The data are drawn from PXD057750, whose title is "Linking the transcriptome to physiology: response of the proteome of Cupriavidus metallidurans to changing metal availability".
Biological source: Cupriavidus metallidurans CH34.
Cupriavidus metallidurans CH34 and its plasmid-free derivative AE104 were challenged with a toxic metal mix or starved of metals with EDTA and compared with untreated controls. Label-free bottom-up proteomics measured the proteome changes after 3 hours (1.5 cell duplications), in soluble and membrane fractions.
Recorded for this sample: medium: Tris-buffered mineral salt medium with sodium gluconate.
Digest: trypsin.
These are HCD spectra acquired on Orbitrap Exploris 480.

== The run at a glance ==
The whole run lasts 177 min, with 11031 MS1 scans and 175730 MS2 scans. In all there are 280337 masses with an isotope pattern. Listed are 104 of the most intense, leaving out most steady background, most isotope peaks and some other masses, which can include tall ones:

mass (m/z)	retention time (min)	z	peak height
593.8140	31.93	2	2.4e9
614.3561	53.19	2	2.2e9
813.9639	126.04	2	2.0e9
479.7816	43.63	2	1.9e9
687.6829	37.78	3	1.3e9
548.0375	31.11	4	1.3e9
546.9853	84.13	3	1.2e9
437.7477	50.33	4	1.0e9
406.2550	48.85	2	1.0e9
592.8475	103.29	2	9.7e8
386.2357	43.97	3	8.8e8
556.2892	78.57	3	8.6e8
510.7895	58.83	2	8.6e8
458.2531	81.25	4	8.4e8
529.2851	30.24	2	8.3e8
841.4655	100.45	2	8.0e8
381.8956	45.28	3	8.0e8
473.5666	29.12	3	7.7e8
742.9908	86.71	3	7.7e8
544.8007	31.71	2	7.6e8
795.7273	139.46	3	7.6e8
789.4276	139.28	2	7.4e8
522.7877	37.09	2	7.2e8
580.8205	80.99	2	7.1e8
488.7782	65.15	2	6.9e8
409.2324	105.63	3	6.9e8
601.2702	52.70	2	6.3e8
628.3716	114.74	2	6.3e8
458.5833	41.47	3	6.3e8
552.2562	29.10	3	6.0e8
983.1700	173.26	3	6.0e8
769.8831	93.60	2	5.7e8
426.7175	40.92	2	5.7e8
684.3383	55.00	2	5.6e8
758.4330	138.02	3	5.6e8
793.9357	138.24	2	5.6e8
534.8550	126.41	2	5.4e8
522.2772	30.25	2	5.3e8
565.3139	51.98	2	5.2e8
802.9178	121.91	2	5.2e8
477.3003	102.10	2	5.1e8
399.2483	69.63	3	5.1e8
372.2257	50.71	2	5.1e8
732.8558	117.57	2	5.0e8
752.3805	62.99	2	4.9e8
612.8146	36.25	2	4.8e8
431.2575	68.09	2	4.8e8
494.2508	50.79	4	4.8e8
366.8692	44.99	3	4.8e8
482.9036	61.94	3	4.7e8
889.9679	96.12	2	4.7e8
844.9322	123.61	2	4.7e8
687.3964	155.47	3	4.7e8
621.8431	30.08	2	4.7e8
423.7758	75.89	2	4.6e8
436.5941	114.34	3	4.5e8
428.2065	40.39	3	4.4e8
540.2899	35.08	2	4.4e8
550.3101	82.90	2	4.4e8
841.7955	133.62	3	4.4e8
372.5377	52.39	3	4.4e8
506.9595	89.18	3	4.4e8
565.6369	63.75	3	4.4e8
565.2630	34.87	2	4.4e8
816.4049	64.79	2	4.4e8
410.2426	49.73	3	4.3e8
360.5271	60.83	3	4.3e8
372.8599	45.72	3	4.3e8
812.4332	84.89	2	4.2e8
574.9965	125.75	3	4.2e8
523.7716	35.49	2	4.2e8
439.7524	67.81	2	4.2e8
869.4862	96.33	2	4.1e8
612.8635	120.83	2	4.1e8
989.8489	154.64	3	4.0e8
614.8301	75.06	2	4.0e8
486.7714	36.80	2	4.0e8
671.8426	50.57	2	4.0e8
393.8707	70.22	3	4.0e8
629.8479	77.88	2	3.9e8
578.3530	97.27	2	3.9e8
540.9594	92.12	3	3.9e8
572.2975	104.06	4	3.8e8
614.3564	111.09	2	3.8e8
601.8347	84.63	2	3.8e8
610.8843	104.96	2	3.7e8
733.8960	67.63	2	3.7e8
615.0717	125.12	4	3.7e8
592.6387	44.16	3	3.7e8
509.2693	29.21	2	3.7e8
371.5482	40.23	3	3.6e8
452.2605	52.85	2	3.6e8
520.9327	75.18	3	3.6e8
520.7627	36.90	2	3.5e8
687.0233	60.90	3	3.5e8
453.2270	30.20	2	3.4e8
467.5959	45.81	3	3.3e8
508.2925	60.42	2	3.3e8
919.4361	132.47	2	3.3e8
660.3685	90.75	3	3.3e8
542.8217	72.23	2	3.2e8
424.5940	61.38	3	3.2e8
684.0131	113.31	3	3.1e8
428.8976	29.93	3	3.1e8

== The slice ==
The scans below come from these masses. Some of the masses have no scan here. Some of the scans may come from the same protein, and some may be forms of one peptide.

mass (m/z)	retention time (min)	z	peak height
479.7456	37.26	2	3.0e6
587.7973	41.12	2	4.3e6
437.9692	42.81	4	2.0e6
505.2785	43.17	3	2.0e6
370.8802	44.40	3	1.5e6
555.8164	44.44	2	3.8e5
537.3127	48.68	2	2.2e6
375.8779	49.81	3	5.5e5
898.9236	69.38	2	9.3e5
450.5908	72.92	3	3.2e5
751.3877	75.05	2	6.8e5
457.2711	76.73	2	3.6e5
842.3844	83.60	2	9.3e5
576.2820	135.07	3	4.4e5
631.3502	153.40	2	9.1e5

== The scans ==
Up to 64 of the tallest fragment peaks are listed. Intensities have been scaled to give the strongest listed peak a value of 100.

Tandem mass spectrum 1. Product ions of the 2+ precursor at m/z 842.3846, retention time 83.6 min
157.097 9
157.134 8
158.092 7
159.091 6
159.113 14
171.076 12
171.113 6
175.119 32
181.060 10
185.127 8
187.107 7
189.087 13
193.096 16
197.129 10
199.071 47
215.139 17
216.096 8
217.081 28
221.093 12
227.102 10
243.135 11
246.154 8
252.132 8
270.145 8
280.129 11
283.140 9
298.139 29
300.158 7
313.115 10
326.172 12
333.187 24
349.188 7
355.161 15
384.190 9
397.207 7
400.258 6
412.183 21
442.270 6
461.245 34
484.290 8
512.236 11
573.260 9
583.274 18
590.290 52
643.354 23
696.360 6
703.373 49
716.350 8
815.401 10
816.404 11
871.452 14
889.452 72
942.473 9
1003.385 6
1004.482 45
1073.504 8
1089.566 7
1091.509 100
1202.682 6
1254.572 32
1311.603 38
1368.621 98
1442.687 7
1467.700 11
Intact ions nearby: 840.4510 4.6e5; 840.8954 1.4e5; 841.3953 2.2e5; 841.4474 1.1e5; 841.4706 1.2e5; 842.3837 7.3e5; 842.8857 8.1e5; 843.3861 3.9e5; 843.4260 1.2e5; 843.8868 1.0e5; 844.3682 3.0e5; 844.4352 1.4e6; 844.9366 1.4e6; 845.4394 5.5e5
Match: ESVGGYSDWLEQSAR - very strong, 99%
Protein: ATP-binding protein Uup (uup, Q1LKC6)
Peak annotations:
157.097 9 int. VG
157.134 8 n/a
158.092 7 y1-NH3
159.091 6 Imm-W
159.113 14 int. SV-CO
171.076 12 n/a
171.113 6 n/a
175.119 32 y1
181.060 10 n/a
185.127 8 n/a
187.107 7 int. SV
189.087 13 a2
193.096 16 int. GY-CO
197.129 10 n/a
199.071 47 b2-H2O
215.139 17 int. LE-CO
216.096 8 int. QS
217.081 28 b2
221.093 12 int. GY
227.102 10 n/a
243.135 11 int. LE
246.154 8 y2
252.132 8 n/a
270.145 8 n/a
280.129 11 n/a
283.140 9 n/a
298.139 29 b3-H2O
300.158 7 n/a
313.115 10 n/a
326.172 12 n/a
333.187 24 y3
349.188 7 n/a
355.161 15 b4-H2O
384.190 9 n/a
397.207 7 n/a
400.258 6 n/a
412.183 21 b5-H2O
442.270 6 n/a
461.245 34 y4
484.290 8 n/a
512.236 11 n/a
573.260 9 y5-NH3
583.274 18 n/a
590.290 52 y5
643.354 23 n/a
696.360 6 n/a
703.373 49 y6
716.350 8 n/a
815.401 10 n/a
816.404 11 n/a
871.452 14 y7-H2O
889.452 72 y7
942.473 9 n/a
1003.385 6 n/a
1004.482 45 y8
1073.504 8 y9-H2O
1089.566 7 n/a
1091.509 100 y9
1202.682 6 n/a
1254.572 32 y10
1311.603 38 y11
1368.621 98 y12
1442.687 7 n/a
1467.700 11 y13

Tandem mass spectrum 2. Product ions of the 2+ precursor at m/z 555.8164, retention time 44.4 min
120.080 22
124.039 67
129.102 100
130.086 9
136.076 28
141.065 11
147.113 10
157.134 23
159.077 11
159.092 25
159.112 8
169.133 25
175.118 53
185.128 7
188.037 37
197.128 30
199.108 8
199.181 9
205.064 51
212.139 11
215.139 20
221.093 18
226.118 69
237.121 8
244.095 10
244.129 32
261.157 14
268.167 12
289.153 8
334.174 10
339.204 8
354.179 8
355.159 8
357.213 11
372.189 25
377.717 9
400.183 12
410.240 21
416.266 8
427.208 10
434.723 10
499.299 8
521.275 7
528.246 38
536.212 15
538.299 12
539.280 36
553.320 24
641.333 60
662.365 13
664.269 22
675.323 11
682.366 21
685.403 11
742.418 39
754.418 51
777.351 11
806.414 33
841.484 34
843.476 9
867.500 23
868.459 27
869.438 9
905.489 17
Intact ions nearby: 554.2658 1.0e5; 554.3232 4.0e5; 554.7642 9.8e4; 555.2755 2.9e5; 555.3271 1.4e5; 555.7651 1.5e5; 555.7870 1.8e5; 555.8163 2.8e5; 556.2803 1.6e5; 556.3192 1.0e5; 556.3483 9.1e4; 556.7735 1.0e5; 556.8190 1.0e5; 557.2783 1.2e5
Match: GSVLLITHDR - very strong, 99%
Protein: ATP-binding protein Uup (uup, Q1LKC6)
Peak annotations:
120.080 22 n/a
124.039 67 n/a
129.102 100 n/a
130.086 9 n/a
136.076 28 n/a
141.065 11 n/a
147.113 10 n/a
157.134 23 n/a
159.077 11 n/a
159.092 25 n/a
159.112 8 n/a
169.133 25 n/a
175.118 53 y1
185.128 7 n/a
188.037 37 n/a
197.128 30 n/a
199.108 8 n/a
199.181 9 n/a
205.064 51 n/a
212.139 11 n/a
215.139 20 n/a
221.093 18 n/a
226.118 69 b3-H2O
237.121 8 n/a
244.095 10 n/a
244.129 32 b3
261.157 14 n/a
268.167 12 n/a
289.153 8 n/a
334.174 10 n/a
339.204 8 b4-H2O
354.179 8 n/a
355.159 8 n/a
357.213 11 b4
372.189 25 n/a
377.717 9 y6^2
400.183 12 n/a
410.240 21 n/a
416.266 8 n/a
427.208 10 y3
434.723 10 n/a
499.299 8 n/a
521.275 7 n/a
528.246 38 y4
536.212 15 n/a
538.299 12 n/a
539.280 36 n/a
553.320 24 n/a
641.333 60 y5
662.365 13 n/a
664.269 22 n/a
675.323 11 n/a
682.366 21 n/a
685.403 11 n/a
742.418 39 n/a
754.418 51 y6
777.351 11 n/a
806.414 33 n/a
841.484 34 n/a
843.476 9 n/a
867.500 23 y7
868.459 27 n/a
869.438 9 n/a
905.489 17 n/a

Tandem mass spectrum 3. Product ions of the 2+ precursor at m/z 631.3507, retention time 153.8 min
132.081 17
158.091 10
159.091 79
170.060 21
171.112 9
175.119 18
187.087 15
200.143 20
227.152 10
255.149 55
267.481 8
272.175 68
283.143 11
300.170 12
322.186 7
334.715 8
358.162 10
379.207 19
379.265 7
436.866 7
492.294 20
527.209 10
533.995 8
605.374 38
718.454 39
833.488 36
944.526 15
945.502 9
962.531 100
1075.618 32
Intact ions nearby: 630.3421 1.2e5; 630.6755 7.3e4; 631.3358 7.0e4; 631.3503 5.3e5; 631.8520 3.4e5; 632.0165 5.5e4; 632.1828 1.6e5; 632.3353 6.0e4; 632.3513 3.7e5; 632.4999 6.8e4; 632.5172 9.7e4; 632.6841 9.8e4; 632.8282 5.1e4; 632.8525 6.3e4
Match: WLEDLLLGFR - very strong, 99%
Protein: ATP-binding protein Uup (uup, Q1LKC6)
Peak annotations:
132.081 17 n/a
158.091 10 y1-NH3
159.091 79 Imm-W
170.060 21 n/a
171.112 9 int. LG
175.119 18 y1
187.087 15 n/a
200.143 20 n/a
227.152 10 n/a
255.149 55 n/a
267.481 8 n/a
272.175 68 a2
283.143 11 n/a
300.170 12 b2
322.186 7 y2
334.715 8 n/a
358.162 10 int. LED
379.207 19 y3
379.265 7 n/a
436.866 7 n/a
492.294 20 y4
527.209 10 n/a
533.995 8 n/a
605.374 38 y5
718.454 39 y6
833.488 36 y7
944.526 15 y8-H2O
945.502 9 y8-NH3
962.531 100 y8
1075.618 32 y9

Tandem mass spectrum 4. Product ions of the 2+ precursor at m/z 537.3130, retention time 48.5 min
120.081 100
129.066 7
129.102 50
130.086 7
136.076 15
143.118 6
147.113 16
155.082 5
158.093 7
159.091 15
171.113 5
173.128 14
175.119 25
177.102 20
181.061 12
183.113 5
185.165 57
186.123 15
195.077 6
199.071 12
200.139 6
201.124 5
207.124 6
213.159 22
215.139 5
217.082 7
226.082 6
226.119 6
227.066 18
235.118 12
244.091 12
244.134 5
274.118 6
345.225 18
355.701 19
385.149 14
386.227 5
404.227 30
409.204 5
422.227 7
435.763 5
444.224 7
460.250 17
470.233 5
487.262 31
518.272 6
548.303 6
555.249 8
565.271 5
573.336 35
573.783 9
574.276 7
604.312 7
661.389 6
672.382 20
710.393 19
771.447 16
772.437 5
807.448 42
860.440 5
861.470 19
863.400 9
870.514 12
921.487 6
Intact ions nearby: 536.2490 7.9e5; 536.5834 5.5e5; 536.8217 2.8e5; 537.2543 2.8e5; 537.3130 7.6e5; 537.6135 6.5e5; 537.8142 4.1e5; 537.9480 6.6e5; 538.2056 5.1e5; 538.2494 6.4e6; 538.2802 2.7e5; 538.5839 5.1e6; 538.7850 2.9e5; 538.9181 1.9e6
Match: IVAELTNVSK - strong, 90%
Protein: ATP-binding protein Uup (uup, Q1LKC6)
Peak annotations:
120.081 100 n/a
129.066 7 n/a
129.102 50 y1-H2O
130.086 7 y1-NH3
136.076 15 n/a
143.118 6 n/a
147.113 16 y1
155.082 5 n/a
158.093 7 n/a
159.091 15 n/a
171.113 5 n/a
173.128 14 n/a
175.119 25 n/a
177.102 20 n/a
181.061 12 n/a
183.113 5 n/a
185.165 57 a2
186.123 15 n/a
195.077 6 n/a
199.071 12 n/a
200.139 6 n/a
201.124 5 n/a
207.124 6 n/a
213.159 22 b2
215.139 5 n/a
217.082 7 n/a
226.082 6 n/a
226.119 6 n/a
227.066 18 n/a
235.118 12 n/a
244.091 12 n/a
244.134 5 n/a
274.118 6 n/a
345.225 18 n/a
355.701 19 n/a
385.149 14 n/a
386.227 5 n/a
404.227 30 n/a
409.204 5 n/a
422.227 7 y8-H2O^2
435.763 5 n/a
444.224 7 n/a
460.250 17 n/a
470.233 5 n/a
487.262 31 n/a
518.272 6 n/a
548.303 6 y5
555.249 8 n/a
565.271 5 n/a
573.336 35 n/a
573.783 9 n/a
574.276 7 n/a
604.312 7 n/a
661.389 6 y6
672.382 20 n/a
710.393 19 n/a
771.447 16 n/a
772.437 5 n/a
807.448 42 n/a
860.440 5 n/a
861.470 19 y8
863.400 9 n/a
870.514 12 n/a
921.487 6 n/a
Another precursor seems to contribute: EDGFENNPHLDAVR, charge 3, m/z 538.25; its peaks: y1 175.12, y3 345.23, y4 460.25, y5 573.34, y6 710.39, y7 807.45, y8 921.49

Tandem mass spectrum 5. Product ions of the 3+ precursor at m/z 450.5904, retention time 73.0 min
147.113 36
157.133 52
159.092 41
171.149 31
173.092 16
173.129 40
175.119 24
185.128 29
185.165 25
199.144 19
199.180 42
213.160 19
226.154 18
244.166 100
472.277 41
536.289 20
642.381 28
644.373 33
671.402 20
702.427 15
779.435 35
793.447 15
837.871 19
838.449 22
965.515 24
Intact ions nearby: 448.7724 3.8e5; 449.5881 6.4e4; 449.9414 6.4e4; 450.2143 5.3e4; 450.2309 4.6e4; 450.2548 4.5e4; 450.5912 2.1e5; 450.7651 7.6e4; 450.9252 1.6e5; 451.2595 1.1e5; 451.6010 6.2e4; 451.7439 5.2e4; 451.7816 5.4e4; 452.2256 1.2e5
Match: IATVWHGLVEPK - very strong, 99%
Protein: Phosphatidylserine decarboxylase proenzyme (psd, Q1LFU3)
Peak annotations:
147.113 36 y1
157.133 52 a2
159.092 41 Imm-W
171.149 31 n/a
173.092 16 int. AT
173.129 40 n/a
175.119 24 n/a
185.128 29 b2
185.165 25 int. LV-CO
199.144 19 n/a
199.180 42 n/a
213.160 19 int. LV
226.154 18 y2-H2O
244.166 100 y2
472.277 41 y4
536.289 20 n/a
642.381 28 y6
644.373 33 n/a
671.402 20 n/a
702.427 15 n/a
779.435 35 y7
793.447 15 n/a
837.871 19 n/a
838.449 22 n/a
965.515 24 y8

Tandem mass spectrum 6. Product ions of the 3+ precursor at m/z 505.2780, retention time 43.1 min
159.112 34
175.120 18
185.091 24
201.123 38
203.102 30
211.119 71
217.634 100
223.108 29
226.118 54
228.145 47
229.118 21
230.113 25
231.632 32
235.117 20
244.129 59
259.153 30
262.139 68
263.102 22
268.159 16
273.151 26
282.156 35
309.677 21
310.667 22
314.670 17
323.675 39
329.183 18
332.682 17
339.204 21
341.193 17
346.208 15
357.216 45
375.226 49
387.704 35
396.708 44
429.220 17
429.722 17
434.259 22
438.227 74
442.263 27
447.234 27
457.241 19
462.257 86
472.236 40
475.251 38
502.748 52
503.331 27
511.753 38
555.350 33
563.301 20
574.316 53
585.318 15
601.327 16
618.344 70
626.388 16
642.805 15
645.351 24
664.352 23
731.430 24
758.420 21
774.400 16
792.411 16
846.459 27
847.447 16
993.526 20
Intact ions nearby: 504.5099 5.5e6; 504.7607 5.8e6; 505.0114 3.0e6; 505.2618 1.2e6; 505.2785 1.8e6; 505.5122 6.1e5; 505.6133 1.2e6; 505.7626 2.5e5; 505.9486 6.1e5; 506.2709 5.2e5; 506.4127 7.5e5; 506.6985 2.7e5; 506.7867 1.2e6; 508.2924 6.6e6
Match: KAELLANEAVEQAK - very strong, 99%
Protein: ATP-binding protein Uup (uup, Q1LKC6)
Peak annotations:
159.112 34 n/a
175.120 18 n/a
185.091 24 n/a
201.123 38 y2-NH3
203.102 30 n/a
211.119 71 n/a
217.634 100 n/a
223.108 29 n/a
226.118 54 n/a
228.145 47 n/a
229.118 21 n/a
230.113 25 n/a
231.632 32 n/a
235.117 20 n/a
244.129 59 n/a
259.153 30 n/a
262.139 68 n/a
263.102 22 n/a
268.159 16 n/a
273.151 26 n/a
282.156 35 n/a
309.677 21 n/a
310.667 22 n/a
314.670 17 y6-NH3^2
323.675 39 n/a
329.183 18 b3
332.682 17 n/a
339.204 21 n/a
341.193 17 n/a
346.208 15 y3
357.216 45 n/a
375.226 49 n/a
387.704 35 y7^2
396.708 44 n/a
429.220 17 n/a
429.722 17 n/a
434.259 22 n/a
438.227 74 n/a
442.263 27 b4
447.234 27 n/a
457.241 19 y4-H2O
462.257 86 n/a
472.236 40 n/a
475.251 38 y4
502.748 52 n/a
503.331 27 n/a
511.753 38 n/a
555.350 33 b5
563.301 20 n/a
574.316 53 y5
585.318 15 n/a
601.327 16 n/a
618.344 70 n/a
626.388 16 b6
642.805 15 n/a
645.351 24 y6
664.352 23 n/a
731.430 24 n/a
758.420 21 n/a
774.400 16 y7
792.411 16 n/a
846.459 27 n/a
847.447 16 n/a
993.526 20 n/a

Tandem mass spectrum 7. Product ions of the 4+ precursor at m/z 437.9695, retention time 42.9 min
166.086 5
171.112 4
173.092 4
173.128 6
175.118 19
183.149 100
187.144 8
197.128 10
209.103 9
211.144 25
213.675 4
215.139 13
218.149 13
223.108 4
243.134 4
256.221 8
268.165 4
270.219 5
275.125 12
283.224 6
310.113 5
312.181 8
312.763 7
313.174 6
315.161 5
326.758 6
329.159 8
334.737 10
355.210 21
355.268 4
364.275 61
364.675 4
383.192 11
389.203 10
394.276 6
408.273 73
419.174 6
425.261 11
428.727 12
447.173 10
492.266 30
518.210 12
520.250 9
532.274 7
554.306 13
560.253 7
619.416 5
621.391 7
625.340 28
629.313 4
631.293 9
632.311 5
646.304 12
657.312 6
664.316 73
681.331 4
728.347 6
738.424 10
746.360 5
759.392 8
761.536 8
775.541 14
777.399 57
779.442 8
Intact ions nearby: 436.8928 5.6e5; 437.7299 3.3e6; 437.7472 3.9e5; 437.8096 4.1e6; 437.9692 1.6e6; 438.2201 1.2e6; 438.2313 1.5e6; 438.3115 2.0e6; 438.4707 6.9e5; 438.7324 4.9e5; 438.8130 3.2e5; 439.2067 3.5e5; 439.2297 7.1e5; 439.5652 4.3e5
Match: LETHNDEATLAELHR - strong, 90%
Protein: ATP-binding protein Uup (uup, Q1LKC6)
Peak annotations:
166.086 5 n/a
171.112 4 n/a
173.092 4 n/a
173.128 6 n/a
175.118 19 y1
183.149 100 n/a
187.144 8 n/a
197.128 10 n/a
209.103 9 n/a
211.144 25 n/a
213.675 4 n/a
215.139 13 a2
218.149 13 n/a
223.108 4 n/a
243.134 4 b2
256.221 8 n/a
268.165 4 n/a
270.219 5 n/a
275.125 12 n/a
283.224 6 n/a
310.113 5 n/a
312.181 8 y2
312.763 7 n/a
313.174 6 y5^2
315.161 5 n/a
326.758 6 n/a
329.159 8 n/a
334.737 10 n/a
355.210 21 n/a
355.268 4 n/a
364.275 61 n/a
364.675 4 n/a
383.192 11 n/a
389.203 10 n/a
394.276 6 n/a
408.273 73 n/a
419.174 6 n/a
425.261 11 y3
428.727 12 n/a
447.173 10 n/a
492.266 30 n/a
518.210 12 n/a
520.250 9 n/a
532.274 7 n/a
554.306 13 y4
560.253 7 n/a
619.416 5 n/a
621.391 7 n/a
625.340 28 y5
629.313 4 n/a
631.293 9 n/a
632.311 5 n/a
646.304 12 n/a
657.312 6 n/a
664.316 73 n/a
681.331 4 n/a
728.347 6 n/a
738.424 10 y6
746.360 5 n/a
759.392 8 n/a
761.536 8 n/a
775.541 14 n/a
777.399 57 n/a
779.442 8 n/a

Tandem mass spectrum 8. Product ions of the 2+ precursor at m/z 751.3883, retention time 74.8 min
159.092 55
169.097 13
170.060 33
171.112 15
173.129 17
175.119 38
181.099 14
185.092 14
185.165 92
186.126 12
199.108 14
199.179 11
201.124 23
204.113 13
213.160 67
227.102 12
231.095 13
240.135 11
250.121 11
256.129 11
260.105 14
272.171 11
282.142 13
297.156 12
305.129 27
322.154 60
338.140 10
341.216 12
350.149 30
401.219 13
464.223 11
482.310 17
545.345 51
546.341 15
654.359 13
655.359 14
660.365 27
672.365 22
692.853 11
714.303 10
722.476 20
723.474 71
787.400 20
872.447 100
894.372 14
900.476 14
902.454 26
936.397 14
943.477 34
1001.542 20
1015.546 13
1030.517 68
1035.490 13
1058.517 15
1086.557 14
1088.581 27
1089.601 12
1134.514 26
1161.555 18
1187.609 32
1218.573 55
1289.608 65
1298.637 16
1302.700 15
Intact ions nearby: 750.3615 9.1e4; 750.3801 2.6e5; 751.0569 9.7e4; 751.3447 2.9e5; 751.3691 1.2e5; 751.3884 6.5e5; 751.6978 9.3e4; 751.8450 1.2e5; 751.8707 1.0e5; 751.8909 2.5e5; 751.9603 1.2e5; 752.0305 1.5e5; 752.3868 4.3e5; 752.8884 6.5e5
Match: IVAGMSAPDDGLISR - very strong, 99%
Protein: ATP-binding protein Uup (uup, Q1LKC6)
Peak annotations:
159.092 55 n/a
169.097 13 n/a
170.060 33 n/a
171.112 15 n/a
173.129 17 n/a
175.119 38 y1
181.099 14 n/a
185.092 14 n/a
185.165 92 a2
186.126 12 n/a
199.108 14 n/a
199.179 11 n/a
201.124 23 n/a
204.113 13 n/a
213.160 67 b2
227.102 12 n/a
231.095 13 n/a
240.135 11 n/a
250.121 11 n/a
256.129 11 int. SAP
260.105 14 int. AGM
272.171 11 n/a
282.142 13 n/a
297.156 12 n/a
305.129 27 n/a
322.154 60 n/a
338.140 10 n/a
341.216 12 b4
350.149 30 n/a
401.219 13 n/a
464.223 11 n/a
482.310 17 n/a
545.345 51 y5
546.341 15 n/a
654.359 13 n/a
655.359 14 n/a
660.365 27 y6
672.365 22 n/a
692.853 11 n/a
714.303 10 n/a
722.476 20 n/a
723.474 71 n/a
787.400 20 n/a
872.447 100 y8
894.372 14 n/a
900.476 14 n/a
902.454 26 n/a
936.397 14 n/a
943.477 34 y9
1001.542 20 n/a
1015.546 13 n/a
1030.517 68 y10
1035.490 13 n/a
1058.517 15 n/a
1086.557 14 n/a
1088.581 27 n/a
1089.601 12 n/a
1134.514 26 n/a
1161.555 18 y11
1187.609 32 n/a
1218.573 55 y12
1289.608 65 y13
1298.637 16 n/a
1302.700 15 n/a

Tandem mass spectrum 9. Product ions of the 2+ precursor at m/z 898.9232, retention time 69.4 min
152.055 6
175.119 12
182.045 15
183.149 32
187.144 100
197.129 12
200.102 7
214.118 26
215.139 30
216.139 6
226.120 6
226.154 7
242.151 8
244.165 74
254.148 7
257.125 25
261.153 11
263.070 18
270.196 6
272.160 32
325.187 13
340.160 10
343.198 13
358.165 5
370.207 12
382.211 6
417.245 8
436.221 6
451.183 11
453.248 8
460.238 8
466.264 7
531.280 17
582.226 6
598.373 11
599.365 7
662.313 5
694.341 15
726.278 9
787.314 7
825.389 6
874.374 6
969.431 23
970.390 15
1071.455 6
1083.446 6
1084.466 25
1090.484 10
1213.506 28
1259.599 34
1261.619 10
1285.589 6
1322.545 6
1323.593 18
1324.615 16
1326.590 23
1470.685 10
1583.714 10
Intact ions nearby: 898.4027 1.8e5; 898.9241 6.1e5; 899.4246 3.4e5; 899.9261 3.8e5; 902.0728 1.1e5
Match: TIGAQLEDGSMYATDPK - very strong, 99%
Protein: ATP-binding protein Uup (uup, Q1LKC6)
Peak annotations:
152.055 6 n/a
175.119 12 n/a
182.045 15 n/a
183.149 32 n/a
187.144 100 a2
197.129 12 b2-H2O
200.102 7 int. AQ
214.118 26 n/a
215.139 30 b2
216.139 6 n/a
226.120 6 n/a
226.154 7 y2-H2O
242.151 8 int. QL
244.165 74 y2
254.148 7 b3-H2O
257.125 25 int. GAQ
261.153 11 n/a
263.070 18 n/a
270.196 6 n/a
272.160 32 b3
325.187 13 b4-H2O
340.160 10 n/a
343.198 13 b4
358.165 5 n/a
370.207 12 int. IGAQ
382.211 6 n/a
417.245 8 n/a
436.221 6 n/a
451.183 11 int. YATD
453.248 8 b5-H2O
460.238 8 y4
466.264 7 n/a
531.280 17 y5
582.226 6 n/a
598.373 11 n/a
599.365 7 n/a
662.313 5 n/a
694.341 15 y6
726.278 9 n/a
787.314 7 n/a
825.389 6 y7
874.374 6 n/a
969.431 23 y9
970.390 15 n/a
1071.455 6 n/a
1083.446 6 n/a
1084.466 25 y10
1090.484 10 n/a
1213.506 28 y11
1259.599 34 n/a
1261.619 10 n/a
1285.589 6 n/a
1322.545 6 n/a
1323.593 18 n/a
1324.615 16 n/a
1326.590 23 y12
1470.685 10 n/a
1583.714 10 n/a

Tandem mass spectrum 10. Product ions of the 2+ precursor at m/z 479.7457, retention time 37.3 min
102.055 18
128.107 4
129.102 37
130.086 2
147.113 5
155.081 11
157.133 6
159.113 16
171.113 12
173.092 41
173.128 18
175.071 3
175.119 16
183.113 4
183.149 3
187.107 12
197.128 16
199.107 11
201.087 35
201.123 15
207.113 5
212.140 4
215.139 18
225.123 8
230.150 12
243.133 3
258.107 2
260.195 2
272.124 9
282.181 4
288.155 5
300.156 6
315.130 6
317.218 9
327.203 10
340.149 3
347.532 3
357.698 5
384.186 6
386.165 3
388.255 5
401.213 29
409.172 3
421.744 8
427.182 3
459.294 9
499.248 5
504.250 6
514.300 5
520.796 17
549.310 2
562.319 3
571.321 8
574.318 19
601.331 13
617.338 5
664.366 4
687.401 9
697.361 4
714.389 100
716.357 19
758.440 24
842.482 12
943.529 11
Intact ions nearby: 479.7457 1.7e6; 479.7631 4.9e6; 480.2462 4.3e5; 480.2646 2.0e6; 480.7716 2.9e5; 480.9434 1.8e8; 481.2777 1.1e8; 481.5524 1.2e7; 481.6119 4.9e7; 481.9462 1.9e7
Match: ELDSLPER - very strong, 99%
Protein: ATP-binding protein Uup (uup, Q1LKC6)
Peak annotations:
102.055 18 a1
128.107 4 n/a
129.102 37 n/a
130.086 2 n/a
147.113 5 n/a
155.081 11 n/a
157.133 6 n/a
159.113 16 n/a
171.113 12 n/a
173.092 41 n/a
173.128 18 n/a
175.071 3 n/a
175.119 16 y1
183.113 4 n/a
183.149 3 n/a
187.107 12 n/a
197.128 16 n/a
199.107 11 n/a
201.087 35 n/a
201.123 15 n/a
207.113 5 n/a
212.140 4 n/a
215.139 18 a2
225.123 8 b2-H2O
230.150 12 n/a
243.133 3 b2
258.107 2 n/a
260.195 2 n/a
272.124 9 n/a
282.181 4 n/a
288.155 5 n/a
300.156 6 n/a
315.130 6 n/a
317.218 9 n/a
327.203 10 n/a
340.149 3 b3-H2O
347.532 3 n/a
357.698 5 n/a
384.186 6 y3-NH3
386.165 3 n/a
388.255 5 n/a
401.213 29 y3
409.172 3 n/a
421.744 8 n/a
427.182 3 b4-H2O
459.294 9 n/a
499.248 5 n/a
504.250 6 n/a
514.300 5 y4
520.796 17 n/a
549.310 2 n/a
562.319 3 n/a
571.321 8 n/a
574.318 19 n/a
601.331 13 y5
617.338 5 n/a
664.366 4 n/a
687.401 9 n/a
697.361 4 n/a
714.389 100 n/a
716.357 19 y6
758.440 24 n/a
842.482 12 n/a
943.529 11 n/a
Another precursor seems to contribute: AEAIDAAGIK, charge 2, m/z 479.76; its peaks: y1 147.11, b2 201.09, y2 260.20, b3 272.12, y3 317.22, y4 388.26, y5 459.29, y6 574.32, y7 687.40, y8 758.44

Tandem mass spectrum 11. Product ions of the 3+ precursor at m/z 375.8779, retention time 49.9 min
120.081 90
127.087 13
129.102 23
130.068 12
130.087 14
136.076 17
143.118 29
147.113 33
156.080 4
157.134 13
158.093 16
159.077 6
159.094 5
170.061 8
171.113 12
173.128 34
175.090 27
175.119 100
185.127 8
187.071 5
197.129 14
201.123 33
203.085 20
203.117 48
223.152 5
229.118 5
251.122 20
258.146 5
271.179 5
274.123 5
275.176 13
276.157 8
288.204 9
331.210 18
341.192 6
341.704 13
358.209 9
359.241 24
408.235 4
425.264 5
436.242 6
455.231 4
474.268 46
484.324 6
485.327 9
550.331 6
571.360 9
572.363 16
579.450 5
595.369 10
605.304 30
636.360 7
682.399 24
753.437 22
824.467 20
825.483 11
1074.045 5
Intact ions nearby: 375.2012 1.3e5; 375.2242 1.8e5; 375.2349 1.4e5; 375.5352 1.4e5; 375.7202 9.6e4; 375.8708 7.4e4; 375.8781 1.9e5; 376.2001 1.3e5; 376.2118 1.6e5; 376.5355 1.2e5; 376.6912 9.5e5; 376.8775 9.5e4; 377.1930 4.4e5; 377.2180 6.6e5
Match: VAMAASGLHLR - very strong, 99%
Protein: Transcriptional regulator, MarR family (Rmet_1800, Q1LME7)
Peak annotations:
120.081 90 n/a
127.087 13 n/a
129.102 23 n/a
130.068 12 n/a
130.087 14 n/a
136.076 17 n/a
143.118 29 a2
147.113 33 n/a
156.080 4 n/a
157.134 13 n/a
158.093 16 y1-NH3
159.077 6 n/a
159.094 5 n/a
170.061 8 n/a
171.113 12 b2
173.128 34 n/a
175.090 27 n/a
175.119 100 y1
185.127 8 n/a
187.071 5 n/a
197.129 14 n/a
201.123 33 n/a
203.085 20 n/a
203.117 48 n/a
223.152 5 n/a
229.118 5 n/a
251.122 20 n/a
258.146 5 int. SGL
271.179 5 y2-NH3
274.123 5 int. AMA
275.176 13 n/a
276.157 8 n/a
288.204 9 y2
331.210 18 n/a
341.192 6 n/a
341.704 13 y6^2
358.209 9 n/a
359.241 24 n/a
408.235 4 y3-NH3
425.264 5 y3
436.242 6 n/a
455.231 4 n/a
474.268 46 n/a
484.324 6 n/a
485.327 9 n/a
550.331 6 n/a
571.360 9 n/a
572.363 16 n/a
579.450 5 n/a
595.369 10 y5
605.304 30 n/a
636.360 7 n/a
682.399 24 y6
753.437 22 y7
824.467 20 y8
825.483 11 n/a
1074.045 5 n/a

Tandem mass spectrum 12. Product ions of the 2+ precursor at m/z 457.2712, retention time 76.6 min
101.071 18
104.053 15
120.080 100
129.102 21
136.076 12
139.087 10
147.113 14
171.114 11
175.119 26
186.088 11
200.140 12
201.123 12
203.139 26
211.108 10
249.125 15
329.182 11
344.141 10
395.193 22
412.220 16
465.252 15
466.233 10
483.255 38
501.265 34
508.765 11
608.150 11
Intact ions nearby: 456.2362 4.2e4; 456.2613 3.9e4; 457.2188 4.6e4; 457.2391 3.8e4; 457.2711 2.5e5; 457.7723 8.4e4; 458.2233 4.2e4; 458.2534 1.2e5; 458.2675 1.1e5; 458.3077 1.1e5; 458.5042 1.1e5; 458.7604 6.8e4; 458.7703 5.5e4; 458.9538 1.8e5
Match: unassigned

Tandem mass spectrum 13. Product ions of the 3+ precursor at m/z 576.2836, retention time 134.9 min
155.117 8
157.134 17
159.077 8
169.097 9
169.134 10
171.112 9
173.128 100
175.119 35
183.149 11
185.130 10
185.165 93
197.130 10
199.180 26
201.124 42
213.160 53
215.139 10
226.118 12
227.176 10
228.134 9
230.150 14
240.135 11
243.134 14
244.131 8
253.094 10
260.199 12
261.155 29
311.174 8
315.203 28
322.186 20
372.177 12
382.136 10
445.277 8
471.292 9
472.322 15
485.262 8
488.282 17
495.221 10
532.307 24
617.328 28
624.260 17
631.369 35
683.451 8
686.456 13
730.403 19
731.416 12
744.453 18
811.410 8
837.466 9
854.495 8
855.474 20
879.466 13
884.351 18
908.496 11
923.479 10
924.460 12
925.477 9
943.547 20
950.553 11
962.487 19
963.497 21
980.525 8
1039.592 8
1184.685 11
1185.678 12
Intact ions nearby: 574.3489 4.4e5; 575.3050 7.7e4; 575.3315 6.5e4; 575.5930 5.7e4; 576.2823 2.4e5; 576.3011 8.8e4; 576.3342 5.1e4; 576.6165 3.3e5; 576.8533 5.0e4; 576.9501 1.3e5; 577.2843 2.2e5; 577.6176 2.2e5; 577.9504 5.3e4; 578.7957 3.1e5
Match: HDEIEMELLEALER - strong, 90%
Protein: ATP-binding protein Uup (uup, Q1LKC6)
Peak annotations:
155.117 8 n/a
157.134 17 n/a
159.077 8 n/a
169.097 9 n/a
169.134 10 n/a
171.112 9 n/a
173.128 100 n/a
175.119 35 y1
183.149 11 n/a
185.130 10 n/a
185.165 93 n/a
197.130 10 n/a
199.180 26 n/a
201.124 42 n/a
213.160 53 n/a
215.139 10 n/a
226.118 12 n/a
227.176 10 n/a
228.134 9 n/a
230.150 14 n/a
240.135 11 n/a
243.134 14 n/a
244.131 8 n/a
253.094 10 b2
260.199 12 n/a
261.155 29 n/a
311.174 8 n/a
315.203 28 n/a
322.186 20 n/a
372.177 12 n/a
382.136 10 b3
445.277 8 n/a
471.292 9 n/a
472.322 15 n/a
485.262 8 n/a
488.282 17 y4
495.221 10 b4
532.307 24 n/a
617.328 28 y5
624.260 17 b5
631.369 35 n/a
683.451 8 n/a
686.456 13 n/a
730.403 19 y6
731.416 12 n/a
744.453 18 n/a
811.410 8 n/a
837.466 9 n/a
854.495 8 n/a
855.474 20 n/a
879.466 13 n/a
884.351 18 b7
908.496 11 n/a
923.479 10 n/a
924.460 12 n/a
925.477 9 n/a
943.547 20 n/a
950.553 11 n/a
962.487 19 n/a
963.497 21 n/a
980.525 8 n/a
1039.592 8 n/a
1184.685 11 n/a
1185.678 12 n/a
Another precursor seems to contribute: VLVTKAAVAQIEELLK, charge 3, m/z 575.69; its peaks: b2 213.16, y2 260.20, y5 631.37, b7 683.45, y6 744.45, y8 943.55, y11 1184.69

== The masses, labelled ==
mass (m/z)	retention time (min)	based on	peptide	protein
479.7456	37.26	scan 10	ELDSLPER	uup
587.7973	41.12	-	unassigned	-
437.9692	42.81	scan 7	LETHNDEATLAELHR	uup
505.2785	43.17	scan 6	KAELLANEAVEQAK	uup
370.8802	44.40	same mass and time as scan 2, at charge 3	GSVLLITHDR	uup
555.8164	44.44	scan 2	GSVLLITHDR	uup
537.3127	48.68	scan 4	IVAELTNVSK	uup
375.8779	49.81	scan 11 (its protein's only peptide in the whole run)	VAMAASGLHLR	Transcriptional regulator, MarR family (Q1LME7) (rests on one peptide)
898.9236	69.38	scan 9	TIGAQLEDGSMYATDPK	uup
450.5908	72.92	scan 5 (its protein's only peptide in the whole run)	IATVWHGLVEPK	psd (rests on one peptide)
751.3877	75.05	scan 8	IVAGMSAPDDGLISR	uup
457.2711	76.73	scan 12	unassigned	-
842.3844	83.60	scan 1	ESVGGYSDWLEQSAR	uup
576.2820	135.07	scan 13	HDEIEMELLEALER	uup
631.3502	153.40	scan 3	WLEDLLLGFR	uup

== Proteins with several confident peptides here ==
- Scans 1, 2, 3, 4, 6, 7, 8, 9, 10 and 13: 10 peptides of ATP-binding protein Uup (uup, Q1LKC6). These scans cover residues 48-62, 108-122, 194-213, 245-258, 318-327, 518-532, 573-580, 590-606 and 615-628 of its 641 residues.